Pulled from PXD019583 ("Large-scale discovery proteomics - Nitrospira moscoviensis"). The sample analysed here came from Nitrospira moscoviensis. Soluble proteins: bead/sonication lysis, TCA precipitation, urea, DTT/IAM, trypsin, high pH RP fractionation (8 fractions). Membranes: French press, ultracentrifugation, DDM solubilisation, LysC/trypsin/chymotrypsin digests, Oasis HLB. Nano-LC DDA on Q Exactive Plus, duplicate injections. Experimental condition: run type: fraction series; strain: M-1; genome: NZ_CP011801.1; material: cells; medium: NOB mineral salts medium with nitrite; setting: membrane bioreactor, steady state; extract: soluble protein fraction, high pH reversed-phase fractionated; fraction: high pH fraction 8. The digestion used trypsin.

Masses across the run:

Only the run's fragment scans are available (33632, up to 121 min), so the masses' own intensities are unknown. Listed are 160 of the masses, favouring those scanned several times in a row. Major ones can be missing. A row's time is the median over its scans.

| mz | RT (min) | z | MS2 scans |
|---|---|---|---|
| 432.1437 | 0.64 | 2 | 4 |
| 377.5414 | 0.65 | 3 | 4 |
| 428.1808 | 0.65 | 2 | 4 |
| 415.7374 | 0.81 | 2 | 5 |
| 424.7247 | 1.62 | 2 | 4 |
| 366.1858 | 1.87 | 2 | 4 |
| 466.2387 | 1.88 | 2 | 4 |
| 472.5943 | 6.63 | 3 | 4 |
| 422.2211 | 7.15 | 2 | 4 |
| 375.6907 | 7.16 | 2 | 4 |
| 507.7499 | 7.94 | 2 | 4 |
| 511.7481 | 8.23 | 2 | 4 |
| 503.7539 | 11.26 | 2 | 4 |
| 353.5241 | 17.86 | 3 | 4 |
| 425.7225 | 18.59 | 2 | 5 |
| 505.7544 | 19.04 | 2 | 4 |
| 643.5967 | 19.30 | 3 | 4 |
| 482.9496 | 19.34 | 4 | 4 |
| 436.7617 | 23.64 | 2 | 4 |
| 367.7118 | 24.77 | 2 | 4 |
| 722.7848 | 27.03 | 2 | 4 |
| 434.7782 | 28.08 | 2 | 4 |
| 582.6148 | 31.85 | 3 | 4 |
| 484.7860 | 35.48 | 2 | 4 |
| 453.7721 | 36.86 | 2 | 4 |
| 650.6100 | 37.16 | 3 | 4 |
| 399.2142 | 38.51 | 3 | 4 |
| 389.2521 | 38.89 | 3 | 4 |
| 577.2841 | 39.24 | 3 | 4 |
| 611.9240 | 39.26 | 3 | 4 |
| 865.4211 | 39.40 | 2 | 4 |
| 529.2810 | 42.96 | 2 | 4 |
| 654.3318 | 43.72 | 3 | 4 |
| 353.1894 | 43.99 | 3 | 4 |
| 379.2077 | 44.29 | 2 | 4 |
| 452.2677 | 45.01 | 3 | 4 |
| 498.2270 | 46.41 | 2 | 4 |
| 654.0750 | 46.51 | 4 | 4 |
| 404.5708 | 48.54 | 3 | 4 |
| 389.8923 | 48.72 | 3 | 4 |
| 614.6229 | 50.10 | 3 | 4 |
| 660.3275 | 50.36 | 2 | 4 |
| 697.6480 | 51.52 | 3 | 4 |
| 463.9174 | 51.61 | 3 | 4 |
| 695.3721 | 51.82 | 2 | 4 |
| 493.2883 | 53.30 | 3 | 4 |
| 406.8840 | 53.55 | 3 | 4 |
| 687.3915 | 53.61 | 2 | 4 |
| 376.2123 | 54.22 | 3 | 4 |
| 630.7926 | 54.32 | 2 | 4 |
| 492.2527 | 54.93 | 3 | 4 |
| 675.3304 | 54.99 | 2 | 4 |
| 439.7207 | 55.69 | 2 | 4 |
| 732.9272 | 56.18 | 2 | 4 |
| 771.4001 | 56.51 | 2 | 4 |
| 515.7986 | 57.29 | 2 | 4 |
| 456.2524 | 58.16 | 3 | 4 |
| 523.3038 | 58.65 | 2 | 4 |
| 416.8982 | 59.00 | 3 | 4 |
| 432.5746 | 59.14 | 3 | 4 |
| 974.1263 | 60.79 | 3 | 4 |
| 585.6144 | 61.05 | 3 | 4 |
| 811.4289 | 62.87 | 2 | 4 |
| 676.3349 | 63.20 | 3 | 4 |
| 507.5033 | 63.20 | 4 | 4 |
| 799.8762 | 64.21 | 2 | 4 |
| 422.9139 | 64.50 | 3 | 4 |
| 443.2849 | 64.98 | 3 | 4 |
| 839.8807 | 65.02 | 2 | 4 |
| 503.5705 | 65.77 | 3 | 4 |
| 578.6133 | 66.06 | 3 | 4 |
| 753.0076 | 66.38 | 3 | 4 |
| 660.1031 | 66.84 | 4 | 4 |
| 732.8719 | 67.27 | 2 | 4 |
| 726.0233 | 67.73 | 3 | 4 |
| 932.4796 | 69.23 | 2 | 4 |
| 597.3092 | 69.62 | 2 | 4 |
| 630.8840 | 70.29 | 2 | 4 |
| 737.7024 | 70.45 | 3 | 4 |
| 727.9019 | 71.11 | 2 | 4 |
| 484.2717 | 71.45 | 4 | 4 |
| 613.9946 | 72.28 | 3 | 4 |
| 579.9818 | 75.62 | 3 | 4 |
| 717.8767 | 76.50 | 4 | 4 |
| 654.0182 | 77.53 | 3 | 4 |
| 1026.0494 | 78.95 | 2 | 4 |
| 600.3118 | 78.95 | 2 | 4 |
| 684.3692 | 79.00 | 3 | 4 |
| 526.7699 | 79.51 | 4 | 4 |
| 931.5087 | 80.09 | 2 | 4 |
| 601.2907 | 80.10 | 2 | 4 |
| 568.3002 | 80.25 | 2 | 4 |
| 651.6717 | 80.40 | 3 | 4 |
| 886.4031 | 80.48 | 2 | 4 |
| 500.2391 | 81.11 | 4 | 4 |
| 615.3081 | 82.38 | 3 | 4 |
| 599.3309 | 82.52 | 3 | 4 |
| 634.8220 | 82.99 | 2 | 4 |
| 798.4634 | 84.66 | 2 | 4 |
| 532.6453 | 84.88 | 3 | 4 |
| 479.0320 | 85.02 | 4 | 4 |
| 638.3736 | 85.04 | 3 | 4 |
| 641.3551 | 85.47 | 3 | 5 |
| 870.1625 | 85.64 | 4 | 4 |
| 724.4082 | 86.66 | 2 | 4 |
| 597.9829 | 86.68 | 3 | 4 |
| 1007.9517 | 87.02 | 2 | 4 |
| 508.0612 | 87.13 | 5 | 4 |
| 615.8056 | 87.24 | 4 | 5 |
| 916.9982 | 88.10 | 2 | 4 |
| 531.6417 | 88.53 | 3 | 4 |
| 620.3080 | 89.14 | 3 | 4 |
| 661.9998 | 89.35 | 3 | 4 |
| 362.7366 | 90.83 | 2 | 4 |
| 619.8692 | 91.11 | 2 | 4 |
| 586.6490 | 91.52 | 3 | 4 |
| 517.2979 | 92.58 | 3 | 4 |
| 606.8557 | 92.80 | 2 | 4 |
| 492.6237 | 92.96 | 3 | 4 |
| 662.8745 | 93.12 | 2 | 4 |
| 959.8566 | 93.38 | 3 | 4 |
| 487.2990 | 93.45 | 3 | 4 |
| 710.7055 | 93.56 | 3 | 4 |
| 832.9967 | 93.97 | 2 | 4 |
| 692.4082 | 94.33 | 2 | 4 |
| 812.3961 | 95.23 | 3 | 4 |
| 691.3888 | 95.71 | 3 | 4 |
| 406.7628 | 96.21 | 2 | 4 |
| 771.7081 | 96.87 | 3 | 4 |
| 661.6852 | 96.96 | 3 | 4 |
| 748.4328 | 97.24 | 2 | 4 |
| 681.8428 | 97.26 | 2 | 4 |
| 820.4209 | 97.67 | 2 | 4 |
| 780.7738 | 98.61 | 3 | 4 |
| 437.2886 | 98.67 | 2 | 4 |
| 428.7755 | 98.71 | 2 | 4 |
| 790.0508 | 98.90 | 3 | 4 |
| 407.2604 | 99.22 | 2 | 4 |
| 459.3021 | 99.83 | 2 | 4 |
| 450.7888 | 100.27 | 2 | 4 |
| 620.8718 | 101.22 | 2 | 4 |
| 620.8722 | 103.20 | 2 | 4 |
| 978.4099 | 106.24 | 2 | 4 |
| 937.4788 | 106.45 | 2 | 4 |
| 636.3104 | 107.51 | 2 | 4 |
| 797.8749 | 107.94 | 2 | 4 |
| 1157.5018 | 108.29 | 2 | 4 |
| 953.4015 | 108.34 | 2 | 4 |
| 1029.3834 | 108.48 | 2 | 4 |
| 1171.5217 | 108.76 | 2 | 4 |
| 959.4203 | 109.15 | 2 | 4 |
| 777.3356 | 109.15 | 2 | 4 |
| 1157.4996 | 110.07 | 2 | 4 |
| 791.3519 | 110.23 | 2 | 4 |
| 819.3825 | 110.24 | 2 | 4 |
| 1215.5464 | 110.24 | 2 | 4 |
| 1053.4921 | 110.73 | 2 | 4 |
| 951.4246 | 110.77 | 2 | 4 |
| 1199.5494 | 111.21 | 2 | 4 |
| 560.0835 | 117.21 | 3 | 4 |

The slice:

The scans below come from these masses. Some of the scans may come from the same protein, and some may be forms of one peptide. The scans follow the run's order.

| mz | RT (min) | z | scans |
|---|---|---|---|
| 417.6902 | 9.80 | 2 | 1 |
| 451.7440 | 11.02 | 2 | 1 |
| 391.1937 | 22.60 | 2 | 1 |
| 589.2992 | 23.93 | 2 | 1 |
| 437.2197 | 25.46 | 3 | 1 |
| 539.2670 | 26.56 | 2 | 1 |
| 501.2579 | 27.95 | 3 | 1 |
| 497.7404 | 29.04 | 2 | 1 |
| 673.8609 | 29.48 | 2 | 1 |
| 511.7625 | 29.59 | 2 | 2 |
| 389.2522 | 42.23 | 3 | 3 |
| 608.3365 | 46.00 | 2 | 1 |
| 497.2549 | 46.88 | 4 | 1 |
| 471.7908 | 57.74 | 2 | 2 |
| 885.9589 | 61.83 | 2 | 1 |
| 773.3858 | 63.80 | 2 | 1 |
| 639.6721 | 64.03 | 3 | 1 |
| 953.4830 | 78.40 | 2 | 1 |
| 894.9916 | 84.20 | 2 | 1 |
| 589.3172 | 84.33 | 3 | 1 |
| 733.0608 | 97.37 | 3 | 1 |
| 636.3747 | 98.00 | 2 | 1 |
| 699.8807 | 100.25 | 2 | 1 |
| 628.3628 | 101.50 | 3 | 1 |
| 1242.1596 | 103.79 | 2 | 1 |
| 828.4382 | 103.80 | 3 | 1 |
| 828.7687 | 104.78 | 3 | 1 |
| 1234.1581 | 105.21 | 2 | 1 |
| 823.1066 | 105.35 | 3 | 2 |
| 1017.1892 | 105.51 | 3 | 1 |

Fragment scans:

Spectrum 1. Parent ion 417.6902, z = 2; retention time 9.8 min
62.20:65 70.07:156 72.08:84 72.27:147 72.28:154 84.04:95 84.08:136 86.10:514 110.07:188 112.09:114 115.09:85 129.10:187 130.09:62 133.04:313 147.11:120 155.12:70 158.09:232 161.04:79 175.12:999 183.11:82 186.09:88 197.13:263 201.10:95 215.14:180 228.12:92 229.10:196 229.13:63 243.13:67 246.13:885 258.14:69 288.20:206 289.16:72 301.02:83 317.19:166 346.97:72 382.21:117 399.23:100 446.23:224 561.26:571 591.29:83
Leading candidate: C[+57.0215]LDEAAR (99%)
Fragment assignments: 175.12 is y1, 317.19 is y3, 446.23 is y4, 561.26 is y5, 158.09 is y1-NH3, 229.13 is y2-NH3, 133.04 is a1, 246.13 is a2, 84.04 is immonium E-H2O, 86.10 is immonium L/I, 112.09 is immonium R-NH3

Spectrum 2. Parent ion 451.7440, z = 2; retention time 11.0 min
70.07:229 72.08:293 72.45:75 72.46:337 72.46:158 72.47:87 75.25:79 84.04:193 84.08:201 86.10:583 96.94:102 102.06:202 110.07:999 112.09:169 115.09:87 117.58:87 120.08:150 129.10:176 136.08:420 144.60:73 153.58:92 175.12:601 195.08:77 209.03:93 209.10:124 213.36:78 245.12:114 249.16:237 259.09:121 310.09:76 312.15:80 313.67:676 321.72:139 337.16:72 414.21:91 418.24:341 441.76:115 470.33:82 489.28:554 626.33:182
Leading candidate: YLHAGVSR (95%)
Fragment assignments: 175.12 is y1, 418.24 is y4, 489.28 is y5, 626.33 is y6, 313.67 is y6++, 414.21 is b3, 245.12 is y2-NH3, 249.16 is a2, 209.10 is internal HA, 72.08 is immonium V, 86.10 is immonium L/I, 110.07 is immonium H, 112.09 is immonium R-NH3, 136.08 is immonium Y

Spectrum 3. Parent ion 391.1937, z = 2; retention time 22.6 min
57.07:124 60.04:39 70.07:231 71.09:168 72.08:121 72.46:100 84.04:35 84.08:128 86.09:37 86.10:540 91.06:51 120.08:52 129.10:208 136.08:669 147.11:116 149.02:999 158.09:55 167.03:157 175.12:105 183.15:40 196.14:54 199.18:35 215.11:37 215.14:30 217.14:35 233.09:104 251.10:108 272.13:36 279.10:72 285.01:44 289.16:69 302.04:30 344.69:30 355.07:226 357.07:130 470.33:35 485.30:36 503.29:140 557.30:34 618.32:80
Leading candidate: YDITGGR (99%)
Fragment assignments: 175.12 is y1, 289.16 is y3, 503.29 is y5, 618.32 is y6, 279.10 is b2, 158.09 is y1-NH3, 215.11 is y2-NH3, 272.13 is y3-NH3, 251.10 is a2, 86.10 is immonium L/I, 136.08 is immonium Y

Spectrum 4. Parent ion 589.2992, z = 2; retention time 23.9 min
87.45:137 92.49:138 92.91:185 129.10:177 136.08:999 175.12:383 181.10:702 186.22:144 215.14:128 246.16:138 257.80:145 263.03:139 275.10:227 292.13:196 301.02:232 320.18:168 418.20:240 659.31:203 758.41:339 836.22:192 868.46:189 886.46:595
Leading candidate: YQQGAVIAGDR (90%)
Fragment assignments: 175.12 is y1, 418.20 is y4, 758.41 is y8, 886.46 is y9, 292.13 is b2, 868.46 is y9-H2O, 275.10 is b2-NH3, 136.08 is immonium Y

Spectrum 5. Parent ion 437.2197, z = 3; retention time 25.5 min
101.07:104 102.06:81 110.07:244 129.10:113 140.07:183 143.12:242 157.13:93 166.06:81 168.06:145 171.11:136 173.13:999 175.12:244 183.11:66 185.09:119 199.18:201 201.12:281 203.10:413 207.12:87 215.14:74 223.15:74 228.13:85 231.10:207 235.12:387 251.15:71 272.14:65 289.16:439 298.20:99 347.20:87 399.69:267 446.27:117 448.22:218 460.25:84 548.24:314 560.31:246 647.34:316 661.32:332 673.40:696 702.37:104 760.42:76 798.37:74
Leading candidate: TELAPHLGSDNR (99%)
Fragment assignments: 175.12 is y1, 289.16 is y2, 548.24 is y5, 661.32 is y6, 798.37 is y7, 399.69 is y7++, 448.22 is y8++, 231.10 is b2, 272.14 is y2-NH3, 203.10 is a2, 102.06 is immonium E, 110.07 is immonium H
Probably co-isolated: TVLNVTAR/2 at m/z 437.26, with 201.12 is b2, 347.20 is y3, 446.27 is y4, 560.31 is y5, 673.40 is y6

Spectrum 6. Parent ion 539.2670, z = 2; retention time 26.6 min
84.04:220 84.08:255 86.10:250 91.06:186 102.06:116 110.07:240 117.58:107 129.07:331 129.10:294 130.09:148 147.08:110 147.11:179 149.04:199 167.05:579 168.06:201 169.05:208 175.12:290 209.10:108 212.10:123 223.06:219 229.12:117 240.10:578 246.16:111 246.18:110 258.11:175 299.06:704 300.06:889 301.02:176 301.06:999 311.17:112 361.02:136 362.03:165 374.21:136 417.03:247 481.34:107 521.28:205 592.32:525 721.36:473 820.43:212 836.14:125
Leading candidate: EQVEAFQAR (99%)
Fragment assignments: 175.12 is y1, 246.16 is y2, 374.21 is y3, 521.28 is y4, 592.32 is y5, 721.36 is y6, 820.43 is y7, 258.11 is b2, 240.10 is b2-H2O, 102.06 is a1, 84.04 is immonium E-H2O

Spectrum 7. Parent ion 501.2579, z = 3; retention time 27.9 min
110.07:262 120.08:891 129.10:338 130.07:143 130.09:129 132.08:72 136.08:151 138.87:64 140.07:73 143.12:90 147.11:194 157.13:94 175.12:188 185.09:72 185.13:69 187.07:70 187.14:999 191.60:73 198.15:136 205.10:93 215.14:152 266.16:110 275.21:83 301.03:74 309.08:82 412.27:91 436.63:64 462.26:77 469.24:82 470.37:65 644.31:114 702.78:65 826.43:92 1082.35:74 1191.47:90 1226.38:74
Leading candidate: TLFGEQDDAIHKK (90%)
Fragment assignments: 147.11 is y1, 275.21 is y2, 412.27 is y3, 826.43 is y7, 644.31 is y11++, 215.14 is b2, 129.10 is y1-H2O, 130.09 is y1-NH3, 469.24 is y8-NH3++, 187.14 is a2, 157.13 is internal AI-CO, 185.13 is internal AI, 187.07 is internal GE, 205.10 is internal FG, 266.16 is internal HK, 110.07 is immonium H, 120.08 is immonium F

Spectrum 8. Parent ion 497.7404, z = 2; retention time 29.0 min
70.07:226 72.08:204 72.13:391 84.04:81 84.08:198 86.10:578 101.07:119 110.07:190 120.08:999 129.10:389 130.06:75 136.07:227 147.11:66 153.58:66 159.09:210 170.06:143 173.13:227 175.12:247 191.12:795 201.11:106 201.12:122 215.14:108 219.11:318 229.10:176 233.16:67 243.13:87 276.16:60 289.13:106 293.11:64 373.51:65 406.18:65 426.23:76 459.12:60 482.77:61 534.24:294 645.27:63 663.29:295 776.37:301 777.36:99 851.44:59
Leading candidate: AFLEQAC[+57.0215]R (99%)
Fragment assignments: 175.12 is y1, 406.18 is y3, 534.24 is y4, 663.29 is y5, 776.37 is y6, 219.11 is b2, 645.27 is y5-H2O, 201.11 is b2-H2O, 191.12 is a2, 215.14 is internal LE-CO, 243.13 is internal LE, 84.04 is immonium E-H2O, 86.10 is immonium L/I, 101.07 is immonium Q, 120.08 is immonium F

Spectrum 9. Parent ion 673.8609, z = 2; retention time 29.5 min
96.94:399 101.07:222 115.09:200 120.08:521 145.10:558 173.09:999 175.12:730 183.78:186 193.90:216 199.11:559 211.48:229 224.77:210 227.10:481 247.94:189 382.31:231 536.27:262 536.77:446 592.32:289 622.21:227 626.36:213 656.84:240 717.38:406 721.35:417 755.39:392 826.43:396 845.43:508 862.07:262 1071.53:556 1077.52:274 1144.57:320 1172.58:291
Relative to scan 6, this peptide measures about 269.19 Da heavier. The peaks in common include scan 6's y1, y5 and y6.
Leading candidate: IREQVEAFQAR (99%)
Fragment assignments: 175.12 is y1, 592.32 is y5, 721.35 is y6, 1077.52 is y9, 626.36 is b5, 755.39 is b6, 826.43 is b7, 1172.58 is b10, 101.07 is immonium Q, 120.08 is immonium F

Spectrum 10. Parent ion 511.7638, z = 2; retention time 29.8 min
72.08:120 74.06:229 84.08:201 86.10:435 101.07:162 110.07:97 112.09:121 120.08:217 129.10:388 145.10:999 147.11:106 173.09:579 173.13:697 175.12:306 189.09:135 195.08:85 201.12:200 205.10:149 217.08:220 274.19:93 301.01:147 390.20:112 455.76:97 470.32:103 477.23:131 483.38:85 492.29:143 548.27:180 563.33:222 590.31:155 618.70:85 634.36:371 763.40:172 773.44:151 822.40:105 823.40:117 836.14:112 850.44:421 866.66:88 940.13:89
Leading candidate: TASEAAAFVR (99%)
Fragment assignments: 175.12 is y1, 274.19 is y2, 492.29 is y4, 563.33 is y5, 634.36 is y6, 763.40 is y7, 850.44 is y8, 173.09 is b2, 74.06 is a1, 145.10 is a2, 189.09 is internal SE-CO, 217.08 is internal SE, 72.08 is immonium V, 112.09 is immonium R-NH3, 120.08 is immonium F

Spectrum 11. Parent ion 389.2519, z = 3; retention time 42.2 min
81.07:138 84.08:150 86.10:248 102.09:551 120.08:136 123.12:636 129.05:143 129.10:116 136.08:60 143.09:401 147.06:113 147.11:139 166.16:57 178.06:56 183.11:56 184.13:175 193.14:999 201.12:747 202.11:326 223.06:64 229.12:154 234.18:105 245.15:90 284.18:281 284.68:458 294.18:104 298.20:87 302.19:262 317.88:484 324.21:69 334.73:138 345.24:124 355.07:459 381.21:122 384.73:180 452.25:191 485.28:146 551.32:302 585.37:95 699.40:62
Leading candidate: FKKLYLVVR (45%)
Fragment assignments: 84.08 is immonium K-NH3, 86.10 is immonium L/I, 120.08 is immonium F, 136.08 is immonium Y

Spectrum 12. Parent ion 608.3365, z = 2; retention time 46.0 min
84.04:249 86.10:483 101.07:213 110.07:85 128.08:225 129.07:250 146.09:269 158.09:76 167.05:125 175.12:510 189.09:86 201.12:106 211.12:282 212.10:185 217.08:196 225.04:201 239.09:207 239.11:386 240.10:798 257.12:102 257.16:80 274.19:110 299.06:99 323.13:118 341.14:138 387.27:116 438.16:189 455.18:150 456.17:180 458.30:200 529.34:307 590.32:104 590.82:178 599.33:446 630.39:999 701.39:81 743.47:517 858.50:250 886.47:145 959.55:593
Leading candidate: QQTDITAALVR (99%)
Fragment assignments: 175.12 is y1, 274.19 is y2, 387.27 is y3, 458.30 is y4, 529.34 is y5, 630.39 is y6, 743.47 is y7, 858.50 is y8, 959.55 is y9, 257.12 is b2, 158.09 is y1-NH3, 257.16 is y2-NH3, 239.11 is b2-H2O, 240.10 is b2-NH3, 341.14 is b3-NH3, 455.18 is b4-H2O, 456.17 is b4-NH3, 101.07 is a1, 599.33 is parent-H2O++, 189.09 is internal TD-CO, 217.08 is internal TD, 84.04 is immonium Q-NH3, 86.10 is immonium L/I

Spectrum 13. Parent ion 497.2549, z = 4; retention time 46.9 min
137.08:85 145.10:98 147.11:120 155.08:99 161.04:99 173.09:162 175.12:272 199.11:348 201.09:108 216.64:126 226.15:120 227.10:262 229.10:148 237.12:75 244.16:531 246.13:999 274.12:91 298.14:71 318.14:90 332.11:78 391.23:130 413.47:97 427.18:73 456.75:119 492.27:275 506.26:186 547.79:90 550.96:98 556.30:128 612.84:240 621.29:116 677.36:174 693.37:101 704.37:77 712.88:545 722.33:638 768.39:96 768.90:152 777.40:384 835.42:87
Leading candidate: ATYPEAELQAHLTETRR (99%)
Fragment assignments: 175.12 is y1, 216.64 is y3++, 456.75 is y7++, 492.27 is y8++, 556.30 is y9++, 612.84 is y10++, 677.36 is y11++, 712.88 is y12++, 777.40 is y13++, 550.96 is y14+++, 413.47 is y14++++, 173.09 is b2, 547.79 is y9-NH3++, 704.37 is y12-NH3++, 768.39 is y13-H2O++, 768.90 is y13-NH3++, 155.08 is b2-H2O, 318.14 is b3-H2O, 145.10 is a2, 199.11 is internal PE-CO, 201.09 is internal EA, 227.10 is internal PE, 298.14 is internal PEA, 427.18 is internal PEAE
Probably co-isolated: C[+57.0215]LTDDFPK/2 at m/z 498.23, with 147.11 is y1, 244.16 is y2, 274.12 is b2, 391.23 is y3, 506.26 is y4, 621.29 is y5, 722.33 is y6, 835.42 is y7

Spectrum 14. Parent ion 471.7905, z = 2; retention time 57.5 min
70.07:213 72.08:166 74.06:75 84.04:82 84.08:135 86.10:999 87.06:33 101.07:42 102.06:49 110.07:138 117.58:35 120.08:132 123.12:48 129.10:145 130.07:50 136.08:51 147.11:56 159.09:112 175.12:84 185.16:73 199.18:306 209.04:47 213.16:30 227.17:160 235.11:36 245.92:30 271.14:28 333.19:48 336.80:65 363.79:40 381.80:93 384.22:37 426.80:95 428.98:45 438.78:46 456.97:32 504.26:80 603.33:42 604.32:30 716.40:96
Leading candidate: ILIVGNWK (99%)
Fragment assignments: 147.11 is y1, 333.19 is y2, 504.26 is y4, 603.33 is y5, 716.40 is y6, 227.17 is b2, 129.10 is y1-H2O, 199.18 is a2, 185.16 is internal IV-CO, 213.16 is internal IV, 271.14 is internal VGN, 384.22 is internal IVGN, 72.08 is immonium V, 84.08 is immonium K-NH3, 86.10 is immonium L/I, 87.06 is immonium N, 159.09 is immonium W

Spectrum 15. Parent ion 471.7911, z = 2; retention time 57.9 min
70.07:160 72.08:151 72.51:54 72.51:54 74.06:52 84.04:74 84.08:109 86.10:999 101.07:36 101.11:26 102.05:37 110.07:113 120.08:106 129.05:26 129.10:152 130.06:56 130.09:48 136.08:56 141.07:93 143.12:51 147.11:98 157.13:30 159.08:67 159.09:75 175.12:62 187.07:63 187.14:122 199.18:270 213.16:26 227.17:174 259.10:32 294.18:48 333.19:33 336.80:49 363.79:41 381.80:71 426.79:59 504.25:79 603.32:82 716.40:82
The same precursor as scan 14 and at about the same time. The peaks in common include that scan's b2, y1, y2, y4, y5 and y6.
Leading candidate: ILIVGNWK (99%)
Fragment assignments: 147.11 is y1, 333.19 is y2, 504.25 is y4, 603.32 is y5, 716.40 is y6, 227.17 is b2, 129.10 is y1-H2O, 130.09 is y1-NH3, 199.18 is a2, 213.16 is internal IV, 72.08 is immonium V, 84.08 is immonium K-NH3, 86.10 is immonium L/I, 101.11 is immonium K, 159.09 is immonium W

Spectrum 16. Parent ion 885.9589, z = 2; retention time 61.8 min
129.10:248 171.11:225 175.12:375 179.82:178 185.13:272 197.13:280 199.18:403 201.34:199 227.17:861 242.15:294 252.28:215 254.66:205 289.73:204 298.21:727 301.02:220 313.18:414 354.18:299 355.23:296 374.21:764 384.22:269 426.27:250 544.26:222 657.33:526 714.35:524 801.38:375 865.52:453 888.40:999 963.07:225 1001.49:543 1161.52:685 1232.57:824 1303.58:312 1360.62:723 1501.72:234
Leading candidate: ILALGAAC[+57.0215]LSSGPADAQR (99%)
Fragment assignments: 175.12 is y1, 374.21 is y3, 657.33 is y6, 714.35 is y7, 801.38 is y8, 888.40 is y9, 1001.49 is y10, 1161.52 is y11, 1232.57 is y12, 1360.62 is y14, 227.17 is b2, 298.21 is b3, 199.18 is a2, 171.11 is internal LG, 185.13 is internal LA, 242.15 is internal ALG, 313.18 is internal ALGA, 355.23 is internal LALG

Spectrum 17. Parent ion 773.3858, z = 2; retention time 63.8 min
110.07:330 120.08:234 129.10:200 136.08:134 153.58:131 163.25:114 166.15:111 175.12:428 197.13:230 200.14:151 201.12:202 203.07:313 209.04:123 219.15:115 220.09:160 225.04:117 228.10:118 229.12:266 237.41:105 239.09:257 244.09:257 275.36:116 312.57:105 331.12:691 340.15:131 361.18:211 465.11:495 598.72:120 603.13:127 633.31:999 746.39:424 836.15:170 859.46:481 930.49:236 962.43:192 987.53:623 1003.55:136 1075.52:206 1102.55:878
Leading candidate: SDQIDGALIGGAC[+57.0215]LR (99%)
Fragment assignments: 175.12 is y1, 633.31 is y6, 746.39 is y7, 859.46 is y8, 987.53 is y10, 1102.55 is y11, 203.07 is b2, 331.12 is b3, 201.12 is internal ID-CO, 229.12 is internal ID, 244.09 is internal DQ

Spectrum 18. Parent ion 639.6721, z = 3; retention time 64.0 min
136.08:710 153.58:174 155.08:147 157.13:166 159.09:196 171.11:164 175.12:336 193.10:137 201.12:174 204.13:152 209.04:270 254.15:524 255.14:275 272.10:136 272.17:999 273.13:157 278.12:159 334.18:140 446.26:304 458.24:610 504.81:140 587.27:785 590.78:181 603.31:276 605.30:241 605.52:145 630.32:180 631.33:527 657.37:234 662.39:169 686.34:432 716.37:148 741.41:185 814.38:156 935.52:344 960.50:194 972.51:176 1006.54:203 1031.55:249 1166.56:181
Leading candidate: GAALIHVVDLNGAVEGEPR (90%)
Fragment assignments: 175.12 is y1, 272.17 is y2, 458.24 is y4, 587.27 is y5, 686.34 is y6, 662.39 is b7, 255.14 is y2-NH3

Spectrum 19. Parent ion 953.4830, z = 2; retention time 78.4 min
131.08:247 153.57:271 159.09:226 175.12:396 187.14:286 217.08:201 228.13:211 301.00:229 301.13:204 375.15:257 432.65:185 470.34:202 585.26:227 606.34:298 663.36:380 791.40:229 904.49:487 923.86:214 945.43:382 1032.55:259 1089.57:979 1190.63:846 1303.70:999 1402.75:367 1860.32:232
Leading candidate: GTTDEVLTGQLQGGLGGFR (99%)
Fragment assignments: 175.12 is y1, 606.34 is y6, 663.36 is y7, 791.40 is y8, 904.49 is y9, 1032.55 is y10, 1089.57 is y11, 1190.63 is y12, 1303.70 is y13, 1402.75 is y14, 375.15 is b4, 585.26 is b6-H2O, 131.08 is a2, 217.08 is internal TD, 228.13 is internal GGL

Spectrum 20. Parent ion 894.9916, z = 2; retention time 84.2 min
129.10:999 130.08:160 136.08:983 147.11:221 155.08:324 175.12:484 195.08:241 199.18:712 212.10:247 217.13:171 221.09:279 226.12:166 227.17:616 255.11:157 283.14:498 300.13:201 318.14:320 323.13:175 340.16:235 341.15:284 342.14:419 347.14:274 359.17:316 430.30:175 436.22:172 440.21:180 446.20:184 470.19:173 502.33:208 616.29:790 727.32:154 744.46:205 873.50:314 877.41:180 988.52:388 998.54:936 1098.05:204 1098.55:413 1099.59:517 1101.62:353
Leading candidate: ILYGGSVTPENVEGLLK (90%)
Fragment assignments: 147.11 is y1, 430.30 is y4, 998.54 is y9, 1099.59 is y10, 227.17 is b2, 129.10 is y1-H2O, 130.08 is y1-NH3, 199.18 is a2, 440.21 is internal PENV, 136.08 is immonium Y

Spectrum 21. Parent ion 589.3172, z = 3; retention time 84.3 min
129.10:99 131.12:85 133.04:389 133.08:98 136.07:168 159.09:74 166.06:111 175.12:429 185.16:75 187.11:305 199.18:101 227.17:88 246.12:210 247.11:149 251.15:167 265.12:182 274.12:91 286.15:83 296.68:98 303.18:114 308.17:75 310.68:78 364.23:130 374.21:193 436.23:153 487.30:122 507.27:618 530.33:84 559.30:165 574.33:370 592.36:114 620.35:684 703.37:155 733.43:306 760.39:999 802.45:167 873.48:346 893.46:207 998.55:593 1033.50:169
Leading candidate: HGLQAILC[+57.0215]IGESLAQR (99%)
Fragment assignments: 175.12 is y1, 303.18 is y2, 374.21 is y3, 487.30 is y4, 574.33 is y5, 703.37 is y6, 760.39 is y7, 873.48 is y8, 1033.50 is y9, 308.17 is b3, 436.23 is b4, 507.27 is b5, 620.35 is b6, 310.68 is b6++, 733.43 is b7, 893.46 is b8, 286.15 is y2-NH3, 592.36 is a6, 199.18 is internal IL-CO, 227.17 is internal IL, 246.12 is internal LC[+57.0215]-CO, 274.12 is internal LC[+57.0215], 133.04 is immonium C(cam)

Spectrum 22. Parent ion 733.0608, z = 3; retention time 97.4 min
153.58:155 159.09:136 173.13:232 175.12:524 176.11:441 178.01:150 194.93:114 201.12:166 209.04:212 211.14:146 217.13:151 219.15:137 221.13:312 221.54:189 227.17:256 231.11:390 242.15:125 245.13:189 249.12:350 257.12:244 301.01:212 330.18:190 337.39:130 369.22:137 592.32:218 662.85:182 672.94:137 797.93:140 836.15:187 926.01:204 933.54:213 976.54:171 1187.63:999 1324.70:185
Leading candidate: FTVANALGVHPNLVELAFER (90%)
Fragment assignments: 175.12 is y1, 976.54 is y8, 1187.63 is y10, 1324.70 is y11, 662.85 is y11++, 249.12 is b2, 231.11 is b2-H2O, 330.18 is b3-H2O, 221.13 is a2, 173.13 is internal TV-CO, 201.12 is internal TV, 242.15 is internal ALG, 257.12 is internal ANA

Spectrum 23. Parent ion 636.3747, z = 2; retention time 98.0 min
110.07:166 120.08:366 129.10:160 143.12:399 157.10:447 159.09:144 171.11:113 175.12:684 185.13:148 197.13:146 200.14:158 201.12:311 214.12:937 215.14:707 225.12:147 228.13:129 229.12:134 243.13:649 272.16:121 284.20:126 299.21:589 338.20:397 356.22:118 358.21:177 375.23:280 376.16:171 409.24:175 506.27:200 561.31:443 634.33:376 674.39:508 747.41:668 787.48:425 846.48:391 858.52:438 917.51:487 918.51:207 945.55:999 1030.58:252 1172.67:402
Leading candidate: VGGLSALLWSLR (99%)
Fragment assignments: 175.12 is y1, 375.23 is y3, 561.31 is y4, 674.39 is y5, 787.48 is y6, 858.52 is y7, 945.55 is y8, 1172.67 is y11, 157.10 is b2, 214.12 is b3, 358.21 is y3-NH3, 129.10 is a2, 143.12 is internal GL-CO, 171.11 is internal GL, 185.13 is internal AL, 201.12 is internal LS, 228.13 is internal GGL, 272.16 is internal LSA, 159.09 is immonium W

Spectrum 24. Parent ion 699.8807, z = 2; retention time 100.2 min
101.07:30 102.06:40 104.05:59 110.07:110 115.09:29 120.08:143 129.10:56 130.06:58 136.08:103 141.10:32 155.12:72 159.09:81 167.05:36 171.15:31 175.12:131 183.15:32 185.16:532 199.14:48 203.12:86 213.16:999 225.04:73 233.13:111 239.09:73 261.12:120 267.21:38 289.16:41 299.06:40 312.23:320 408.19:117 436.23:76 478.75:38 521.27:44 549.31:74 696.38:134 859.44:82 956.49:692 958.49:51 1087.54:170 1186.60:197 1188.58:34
Leading candidate: IVVMPYFLFGGR (99%)
Fragment assignments: 175.12 is y1, 289.16 is y3, 436.23 is y4, 549.31 is y5, 696.38 is y6, 859.44 is y7, 956.49 is y8, 478.75 is y8++, 1087.54 is y9, 1186.60 is y10, 213.16 is b2, 312.23 is b3, 185.16 is a2, 171.15 is internal VV-CO, 199.14 is internal VV, 233.13 is internal PY-CO, 261.12 is internal PY, 408.19 is internal PYF, 521.27 is internal PYFL, 104.05 is immonium M, 120.08 is immonium F, 136.08 is immonium Y

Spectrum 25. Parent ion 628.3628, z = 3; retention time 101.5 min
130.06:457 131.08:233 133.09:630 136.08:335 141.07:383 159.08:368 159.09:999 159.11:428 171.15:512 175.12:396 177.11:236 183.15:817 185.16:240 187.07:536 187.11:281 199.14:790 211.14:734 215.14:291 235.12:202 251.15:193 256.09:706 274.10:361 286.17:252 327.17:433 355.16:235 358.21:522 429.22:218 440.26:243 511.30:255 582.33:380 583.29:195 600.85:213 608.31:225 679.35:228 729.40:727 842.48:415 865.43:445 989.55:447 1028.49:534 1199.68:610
Leading candidate: ADSVVVLPLFLFAAGHVK (99%)
Fragment assignments: 440.26 is y4, 511.30 is y5, 582.33 is y6, 729.40 is y7, 842.48 is y8, 989.55 is y9, 1199.68 is y11, 187.07 is b2, 274.10 is b3, 256.09 is b3-H2O, 355.16 is b4-H2O, 159.08 is a2, 286.17 is internal SVV, 358.21 is internal PLF
Probably co-isolated: GTWDFLHYWANVGYR/3 at m/z 628.96, with 175.12 is y1, 608.31 is y5, 679.35 is y6, 865.43 is y7, 1028.49 is y8

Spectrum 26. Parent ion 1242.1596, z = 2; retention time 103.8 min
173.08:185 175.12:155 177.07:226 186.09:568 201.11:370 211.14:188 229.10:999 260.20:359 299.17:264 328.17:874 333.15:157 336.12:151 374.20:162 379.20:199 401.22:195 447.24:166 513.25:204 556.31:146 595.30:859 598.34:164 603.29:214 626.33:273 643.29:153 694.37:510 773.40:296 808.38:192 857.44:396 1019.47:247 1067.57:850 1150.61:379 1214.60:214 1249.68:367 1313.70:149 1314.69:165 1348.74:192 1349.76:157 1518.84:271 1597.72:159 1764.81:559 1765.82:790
Leading candidate: ANLPMVFQGLVVM[+15.9949]PLYVGYDLK (90%)
Fragment assignments: 260.20 is y2, 595.30 is y5, 694.37 is y6, 857.44 is y7, 1067.57 is y9, 1214.60 is y10, 1313.70 is y11, 186.09 is b2, 299.17 is b3, 626.33 is b6, 773.40 is b7, 1150.61 is y10-CH4SO, 1249.68 is y11-CH4SO, 1348.74 is y12-CH4SO, 1518.84 is y14-CH4SO, 379.20 is b4-NH3, 598.34 is a6, 328.17 is internal PMV, 333.15 is internal FQG, 336.12 is internal GYD, 374.20 is internal PLY, 603.29 is internal PMVFQ

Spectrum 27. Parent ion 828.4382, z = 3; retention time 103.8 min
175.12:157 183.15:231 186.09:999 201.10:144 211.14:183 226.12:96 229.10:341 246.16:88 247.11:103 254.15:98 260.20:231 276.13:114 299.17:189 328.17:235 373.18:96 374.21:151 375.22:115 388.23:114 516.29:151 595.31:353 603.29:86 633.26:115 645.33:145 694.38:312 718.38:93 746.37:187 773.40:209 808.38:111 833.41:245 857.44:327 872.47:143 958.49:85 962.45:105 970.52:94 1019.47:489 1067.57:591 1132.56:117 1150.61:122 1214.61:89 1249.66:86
The same neutral mass as scan 26, in a different charge state and at about the same time. Shared peaks include that scan's b3, b7, y2, y5, y6, y7, y9 and y10.
Leading candidate: ANLPMVFQGLVVM[+15.9949]PLYVGYDLK (99%)
Fragment assignments: 260.20 is y2, 375.22 is y3, 595.31 is y5, 694.38 is y6, 857.44 is y7, 970.52 is y8, 1067.57 is y9, 1214.61 is y10, 186.09 is b2, 299.17 is b3, 773.40 is b7, 1150.61 is y10-CH4SO, 183.15 is internal LP-CO, 201.10 is internal PM-CO, 211.14 is internal LP, 229.10 is internal PM, 247.11 is internal VM[+15.9949], 276.13 is internal FQ, 328.17 is internal PMV, 374.21 is internal PLY, 603.29 is internal PMVFQ
Probably co-isolated: LGLWTFPAGFMEIGESTEQAAAR/3 at m/z 828.07, with 175.12 is y1, 246.16 is y2, 388.23 is y4, 516.29 is y5, 645.33 is y6, 746.37 is y7, 833.41 is y8, 962.45 is y9, 1019.47 is y10, 1132.56 is y11

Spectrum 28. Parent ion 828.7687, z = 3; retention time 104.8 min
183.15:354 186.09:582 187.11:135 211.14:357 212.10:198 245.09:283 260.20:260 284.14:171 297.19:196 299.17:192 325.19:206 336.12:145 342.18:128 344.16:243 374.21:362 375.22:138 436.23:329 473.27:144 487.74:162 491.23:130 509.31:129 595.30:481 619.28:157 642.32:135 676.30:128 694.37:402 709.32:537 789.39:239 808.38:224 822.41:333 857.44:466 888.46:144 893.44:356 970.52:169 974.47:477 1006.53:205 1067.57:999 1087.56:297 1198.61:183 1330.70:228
Leading candidate: ANLPM[+15.9949]VFQGLVVMPLYVGYDLK at M+1 (98%)
Fragment assignments: 260.20 is y2, 595.30 is y5, 694.37 is y6, 857.44 is y7, 970.52 is y8, 1067.57 is y9, 1198.61 is y10, 186.09 is b2, 299.17 is b3, 642.32 is b6, 789.39 is b7, 974.47 is b9, 1087.56 is b10, 183.15 is internal LP-CO, 211.14 is internal LP, 245.09 is internal PM[+15.9949], 325.19 is internal NLP, 336.12 is internal GYD, 342.18 is internal MPL, 344.16 is internal PM[+15.9949]V, 374.21 is internal PLY, 473.27 is internal PLYV, 491.23 is internal PM[+15.9949]VF, 619.28 is internal PM[+15.9949]VFQ

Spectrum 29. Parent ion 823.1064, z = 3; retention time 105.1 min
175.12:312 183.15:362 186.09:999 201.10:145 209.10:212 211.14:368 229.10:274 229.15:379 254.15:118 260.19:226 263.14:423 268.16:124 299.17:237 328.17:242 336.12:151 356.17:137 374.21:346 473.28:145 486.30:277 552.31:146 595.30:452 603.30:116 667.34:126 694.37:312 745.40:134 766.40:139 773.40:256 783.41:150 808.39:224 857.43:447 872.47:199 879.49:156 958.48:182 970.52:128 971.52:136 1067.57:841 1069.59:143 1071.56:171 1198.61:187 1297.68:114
Compared with scan 27, this peptide measures about 16.00 Da lighter. The peaks in common include scan 27's b3, b7, y2, y5, y6, y7, y8 and y9. Moved by the same mass: scan 27's y10 to 1198.61.
Leading candidate: ANLPMVFQGLVVMPLYVGYDLK (99%)
Fragment assignments: 260.19 is y2, 595.30 is y5, 694.37 is y6, 857.43 is y7, 970.52 is y8, 1067.57 is y9, 1198.61 is y10, 1297.68 is y11, 186.09 is b2, 299.17 is b3, 773.40 is b7, 958.48 is b9, 1071.56 is b10, 745.40 is a7, 183.15 is internal LP-CO, 201.10 is internal PM-CO, 211.14 is internal LP, 229.10 is internal PM, 263.14 is internal YV, 328.17 is internal PMV, 336.12 is internal GYD, 374.21 is internal PLY, 473.28 is internal PLYV, 971.52 is y8 M+1

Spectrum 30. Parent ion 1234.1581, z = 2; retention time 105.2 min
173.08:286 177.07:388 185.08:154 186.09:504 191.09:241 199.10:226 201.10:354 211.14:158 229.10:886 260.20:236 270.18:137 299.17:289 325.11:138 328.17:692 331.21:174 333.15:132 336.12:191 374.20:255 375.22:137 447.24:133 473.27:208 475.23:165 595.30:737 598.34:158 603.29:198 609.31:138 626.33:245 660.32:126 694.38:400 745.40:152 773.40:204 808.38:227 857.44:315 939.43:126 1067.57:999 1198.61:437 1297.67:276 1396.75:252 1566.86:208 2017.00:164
The same neutral mass as scan 29, at another charge and at about the same time. Recurring here: that scan's b7, y2, y5, y6, y7, y9, y10 and y11.
Leading candidate: ANLPMVFQGLVVMPLYVGYDLK (99%)
Fragment assignments: 260.20 is y2, 595.30 is y5, 694.38 is y6, 857.44 is y7, 1067.57 is y9, 1198.61 is y10, 1297.67 is y11, 1396.75 is y12, 1566.86 is y14, 186.09 is b2, 299.17 is b3, 626.33 is b6, 773.40 is b7, 609.31 is b6-NH3, 745.40 is a7, 201.10 is internal PM-CO, 211.14 is internal LP, 229.10 is internal PM, 270.18 is internal GLV, 328.17 is internal PMV, 333.15 is internal FQG, 336.12 is internal GYD, 374.20 is internal PLY, 473.27 is internal PLYV, 475.23 is internal PMVF, 603.29 is internal PMVFQ, 660.32 is internal PMVFQG

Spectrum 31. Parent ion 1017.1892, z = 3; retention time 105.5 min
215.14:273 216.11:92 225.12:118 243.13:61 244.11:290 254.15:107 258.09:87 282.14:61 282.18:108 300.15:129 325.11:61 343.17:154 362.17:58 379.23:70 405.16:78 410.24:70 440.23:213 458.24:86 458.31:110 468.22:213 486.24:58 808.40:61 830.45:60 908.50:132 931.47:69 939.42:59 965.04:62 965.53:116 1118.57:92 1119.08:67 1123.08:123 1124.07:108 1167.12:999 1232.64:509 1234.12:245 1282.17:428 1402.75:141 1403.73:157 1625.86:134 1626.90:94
Leading candidate: EIGWVMPC[+57.0215]FIGVTRPLFEETVELVAR at M+1 (90%)
Fragment assignments: 458.31 is y4, 1402.75 is y12, 908.50 is y16++, 965.04 is y17++, 1167.12 is y20++, 1232.64 is y21++, 1282.17 is y22++, 1403.73 is y24++, 243.13 is b2, 300.15 is b3, 486.24 is b4, 225.12 is b2-H2O, 282.14 is b3-H2O, 468.22 is b4-H2O, 215.14 is a2, 216.11 is internal GW-CO, 244.11 is internal GW, 258.09 is internal PC[+57.0215], 343.17 is internal GWV, 405.16 is internal PC[+57.0215]F, 965.53 is y17++ M+1

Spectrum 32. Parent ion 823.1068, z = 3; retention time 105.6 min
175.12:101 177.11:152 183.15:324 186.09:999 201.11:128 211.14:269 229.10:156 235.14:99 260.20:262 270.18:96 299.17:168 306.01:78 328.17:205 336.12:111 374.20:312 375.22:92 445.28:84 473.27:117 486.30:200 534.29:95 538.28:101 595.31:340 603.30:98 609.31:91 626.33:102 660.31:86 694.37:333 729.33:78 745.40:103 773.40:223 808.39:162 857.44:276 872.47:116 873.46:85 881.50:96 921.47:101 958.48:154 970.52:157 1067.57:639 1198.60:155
The same precursor as scan 29 and at about the same time. Recurring here: scan 29's b9, y2, y5, y6, y7, y8, y9 and y10.
Leading candidate: ANLPMVFQGLVVMPLYVGYDLK (99%)
Fragment assignments: 260.20 is y2, 375.22 is y3, 538.28 is y4, 595.31 is y5, 694.37 is y6, 857.44 is y7, 970.52 is y8, 1067.57 is y9, 534.29 is y9++, 1198.60 is y10, 186.09 is b2, 299.17 is b3, 626.33 is b6, 773.40 is b7, 958.48 is b9, 609.31 is b6-NH3, 745.40 is a7, 183.15 is internal LP-CO, 201.11 is internal PM-CO, 211.14 is internal LP, 229.10 is internal PM, 270.18 is internal GLV, 328.17 is internal PMV, 336.12 is internal GYD, 374.20 is internal PLY, 473.27 is internal PLYV, 603.30 is internal PMVFQ, 660.31 is internal PMVFQG

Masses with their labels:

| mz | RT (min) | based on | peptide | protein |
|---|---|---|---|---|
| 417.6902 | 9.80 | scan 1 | C[+57.0215]LDEAAR | Uncharacterized protein (A0A0K2GC07) |
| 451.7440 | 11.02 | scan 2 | YLHAGVSR | hisA |
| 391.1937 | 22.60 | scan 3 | YDITGGR | prcB |
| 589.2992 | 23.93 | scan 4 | YQQGAVIAGDR | prcB |
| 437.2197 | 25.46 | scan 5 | TELAPHLGSDNR | cbiX |
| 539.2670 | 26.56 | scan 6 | EQVEAFQAR | cbiX |
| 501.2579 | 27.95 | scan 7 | TLFGEQDDAIHKK | tpiA |
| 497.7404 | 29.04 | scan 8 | AFLEQAC[+57.0215]R | hisA |
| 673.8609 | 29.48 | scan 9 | IREQVEAFQAR | cbiX |
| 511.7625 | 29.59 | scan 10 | TASEAAAFVR | tpiA |
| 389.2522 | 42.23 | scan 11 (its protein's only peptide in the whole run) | FKKLYLVVR (only a guess) | DUF721 domain-containing protein (A0A0K2G6A1), if the peptide is right (rests on one peptide) |
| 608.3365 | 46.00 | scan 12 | QQTDITAALVR | Uncharacterized protein (A0A0K2GC07) |
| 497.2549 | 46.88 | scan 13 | ATYPEAELQAHLTETRR | Uncharacterized protein (A0A0K2GC07) |
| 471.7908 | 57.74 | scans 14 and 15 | ILIVGNWK | tpiA |
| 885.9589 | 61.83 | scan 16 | ILALGAAC[+57.0215]LSSGPADAQR | Uncharacterized protein (A0A0K2GC07) |
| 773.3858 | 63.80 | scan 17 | SDQIDGALIGGAC[+57.0215]LR | tpiA |
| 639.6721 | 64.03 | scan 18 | GAALIHVVDLNGAVEGEPR | hisA |
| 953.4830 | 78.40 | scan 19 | GTTDEVLTGQLQGGLGGFR | tpiA |
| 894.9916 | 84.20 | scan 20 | ILYGGSVTPENVEGLLK | tpiA |
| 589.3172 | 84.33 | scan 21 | HGLQAILC[+57.0215]IGESLAQR | tpiA |
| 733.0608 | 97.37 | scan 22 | FTVANALGVHPNLVELAFER | cbiX |
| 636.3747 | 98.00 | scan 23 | VGGLSALLWSLR | cbiX |
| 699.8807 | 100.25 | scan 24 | IVVMPYFLFGGR | cbiX |
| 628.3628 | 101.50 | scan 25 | ADSVVVLPLFLFAAGHVK | cbiX |
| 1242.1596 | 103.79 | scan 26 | ANLPMVFQGLVVM[+15.9949]PLYVGYDLK | prcB |
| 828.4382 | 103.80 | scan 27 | ANLPMVFQGLVVM[+15.9949]PLYVGYDLK | prcB |
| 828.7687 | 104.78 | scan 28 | ANLPM[+15.9949]VFQGLVVMPLYVGYDLK at M+1 | prcB |
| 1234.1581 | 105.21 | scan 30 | ANLPMVFQGLVVMPLYVGYDLK | prcB |
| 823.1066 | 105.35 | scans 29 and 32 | ANLPMVFQGLVVMPLYVGYDLK | prcB |
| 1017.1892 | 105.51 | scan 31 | EIGWVMPC[+57.0215]FIGVTRPLFEETVELVAR at M+1 | cbiX |

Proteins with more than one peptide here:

- Scans 1, 12, 13 and 16: 4 peptides of Uncharacterized protein (NITMOv2_2063, A0A0K2GC07). These scans cover residues 7-17, 29-52 and 75-92 of its 121 residues.
- Scans 2, 8 and 18: 3 peptides of 1-(5-phosphoribosyl)-5-[(5-phosphoribosylamino)methylideneamino] imidazole-4-carboxamide isomerase (hisA, A0A0K2G9K1). These scans cover residues 43-61, 92-99 and 111-118 of its 240 residues.
- Scans 3, 4, 26, 27, 28, 29, 30 and 32: 3 peptides of Proteasome subunit beta (prcB, A0A0K2GG69). These scans cover residues 62-72, 143-164 and 173-179 of its 275 residues.
- Scans 5, 6, 9, 22, 23, 24, 25 and 31: 8 peptides of Sirohydrochlorin cobaltochelatase (cbiX, A0A0K2GAX3). These scans cover residues 60-77, 96-115, 159-184, 190-201, 206-216, 222-233 and 270-281 of its 393 residues.
- Scans 7, 10, 14, 15, 17, 19, 20 and 21: 7 peptides of Triosephosphate isomerase (tpiA, A0A0K2G987). These scans cover residues 4-11, 15-24, 101-113, 120-135, 138-156 and 209-240 of its 258 residues.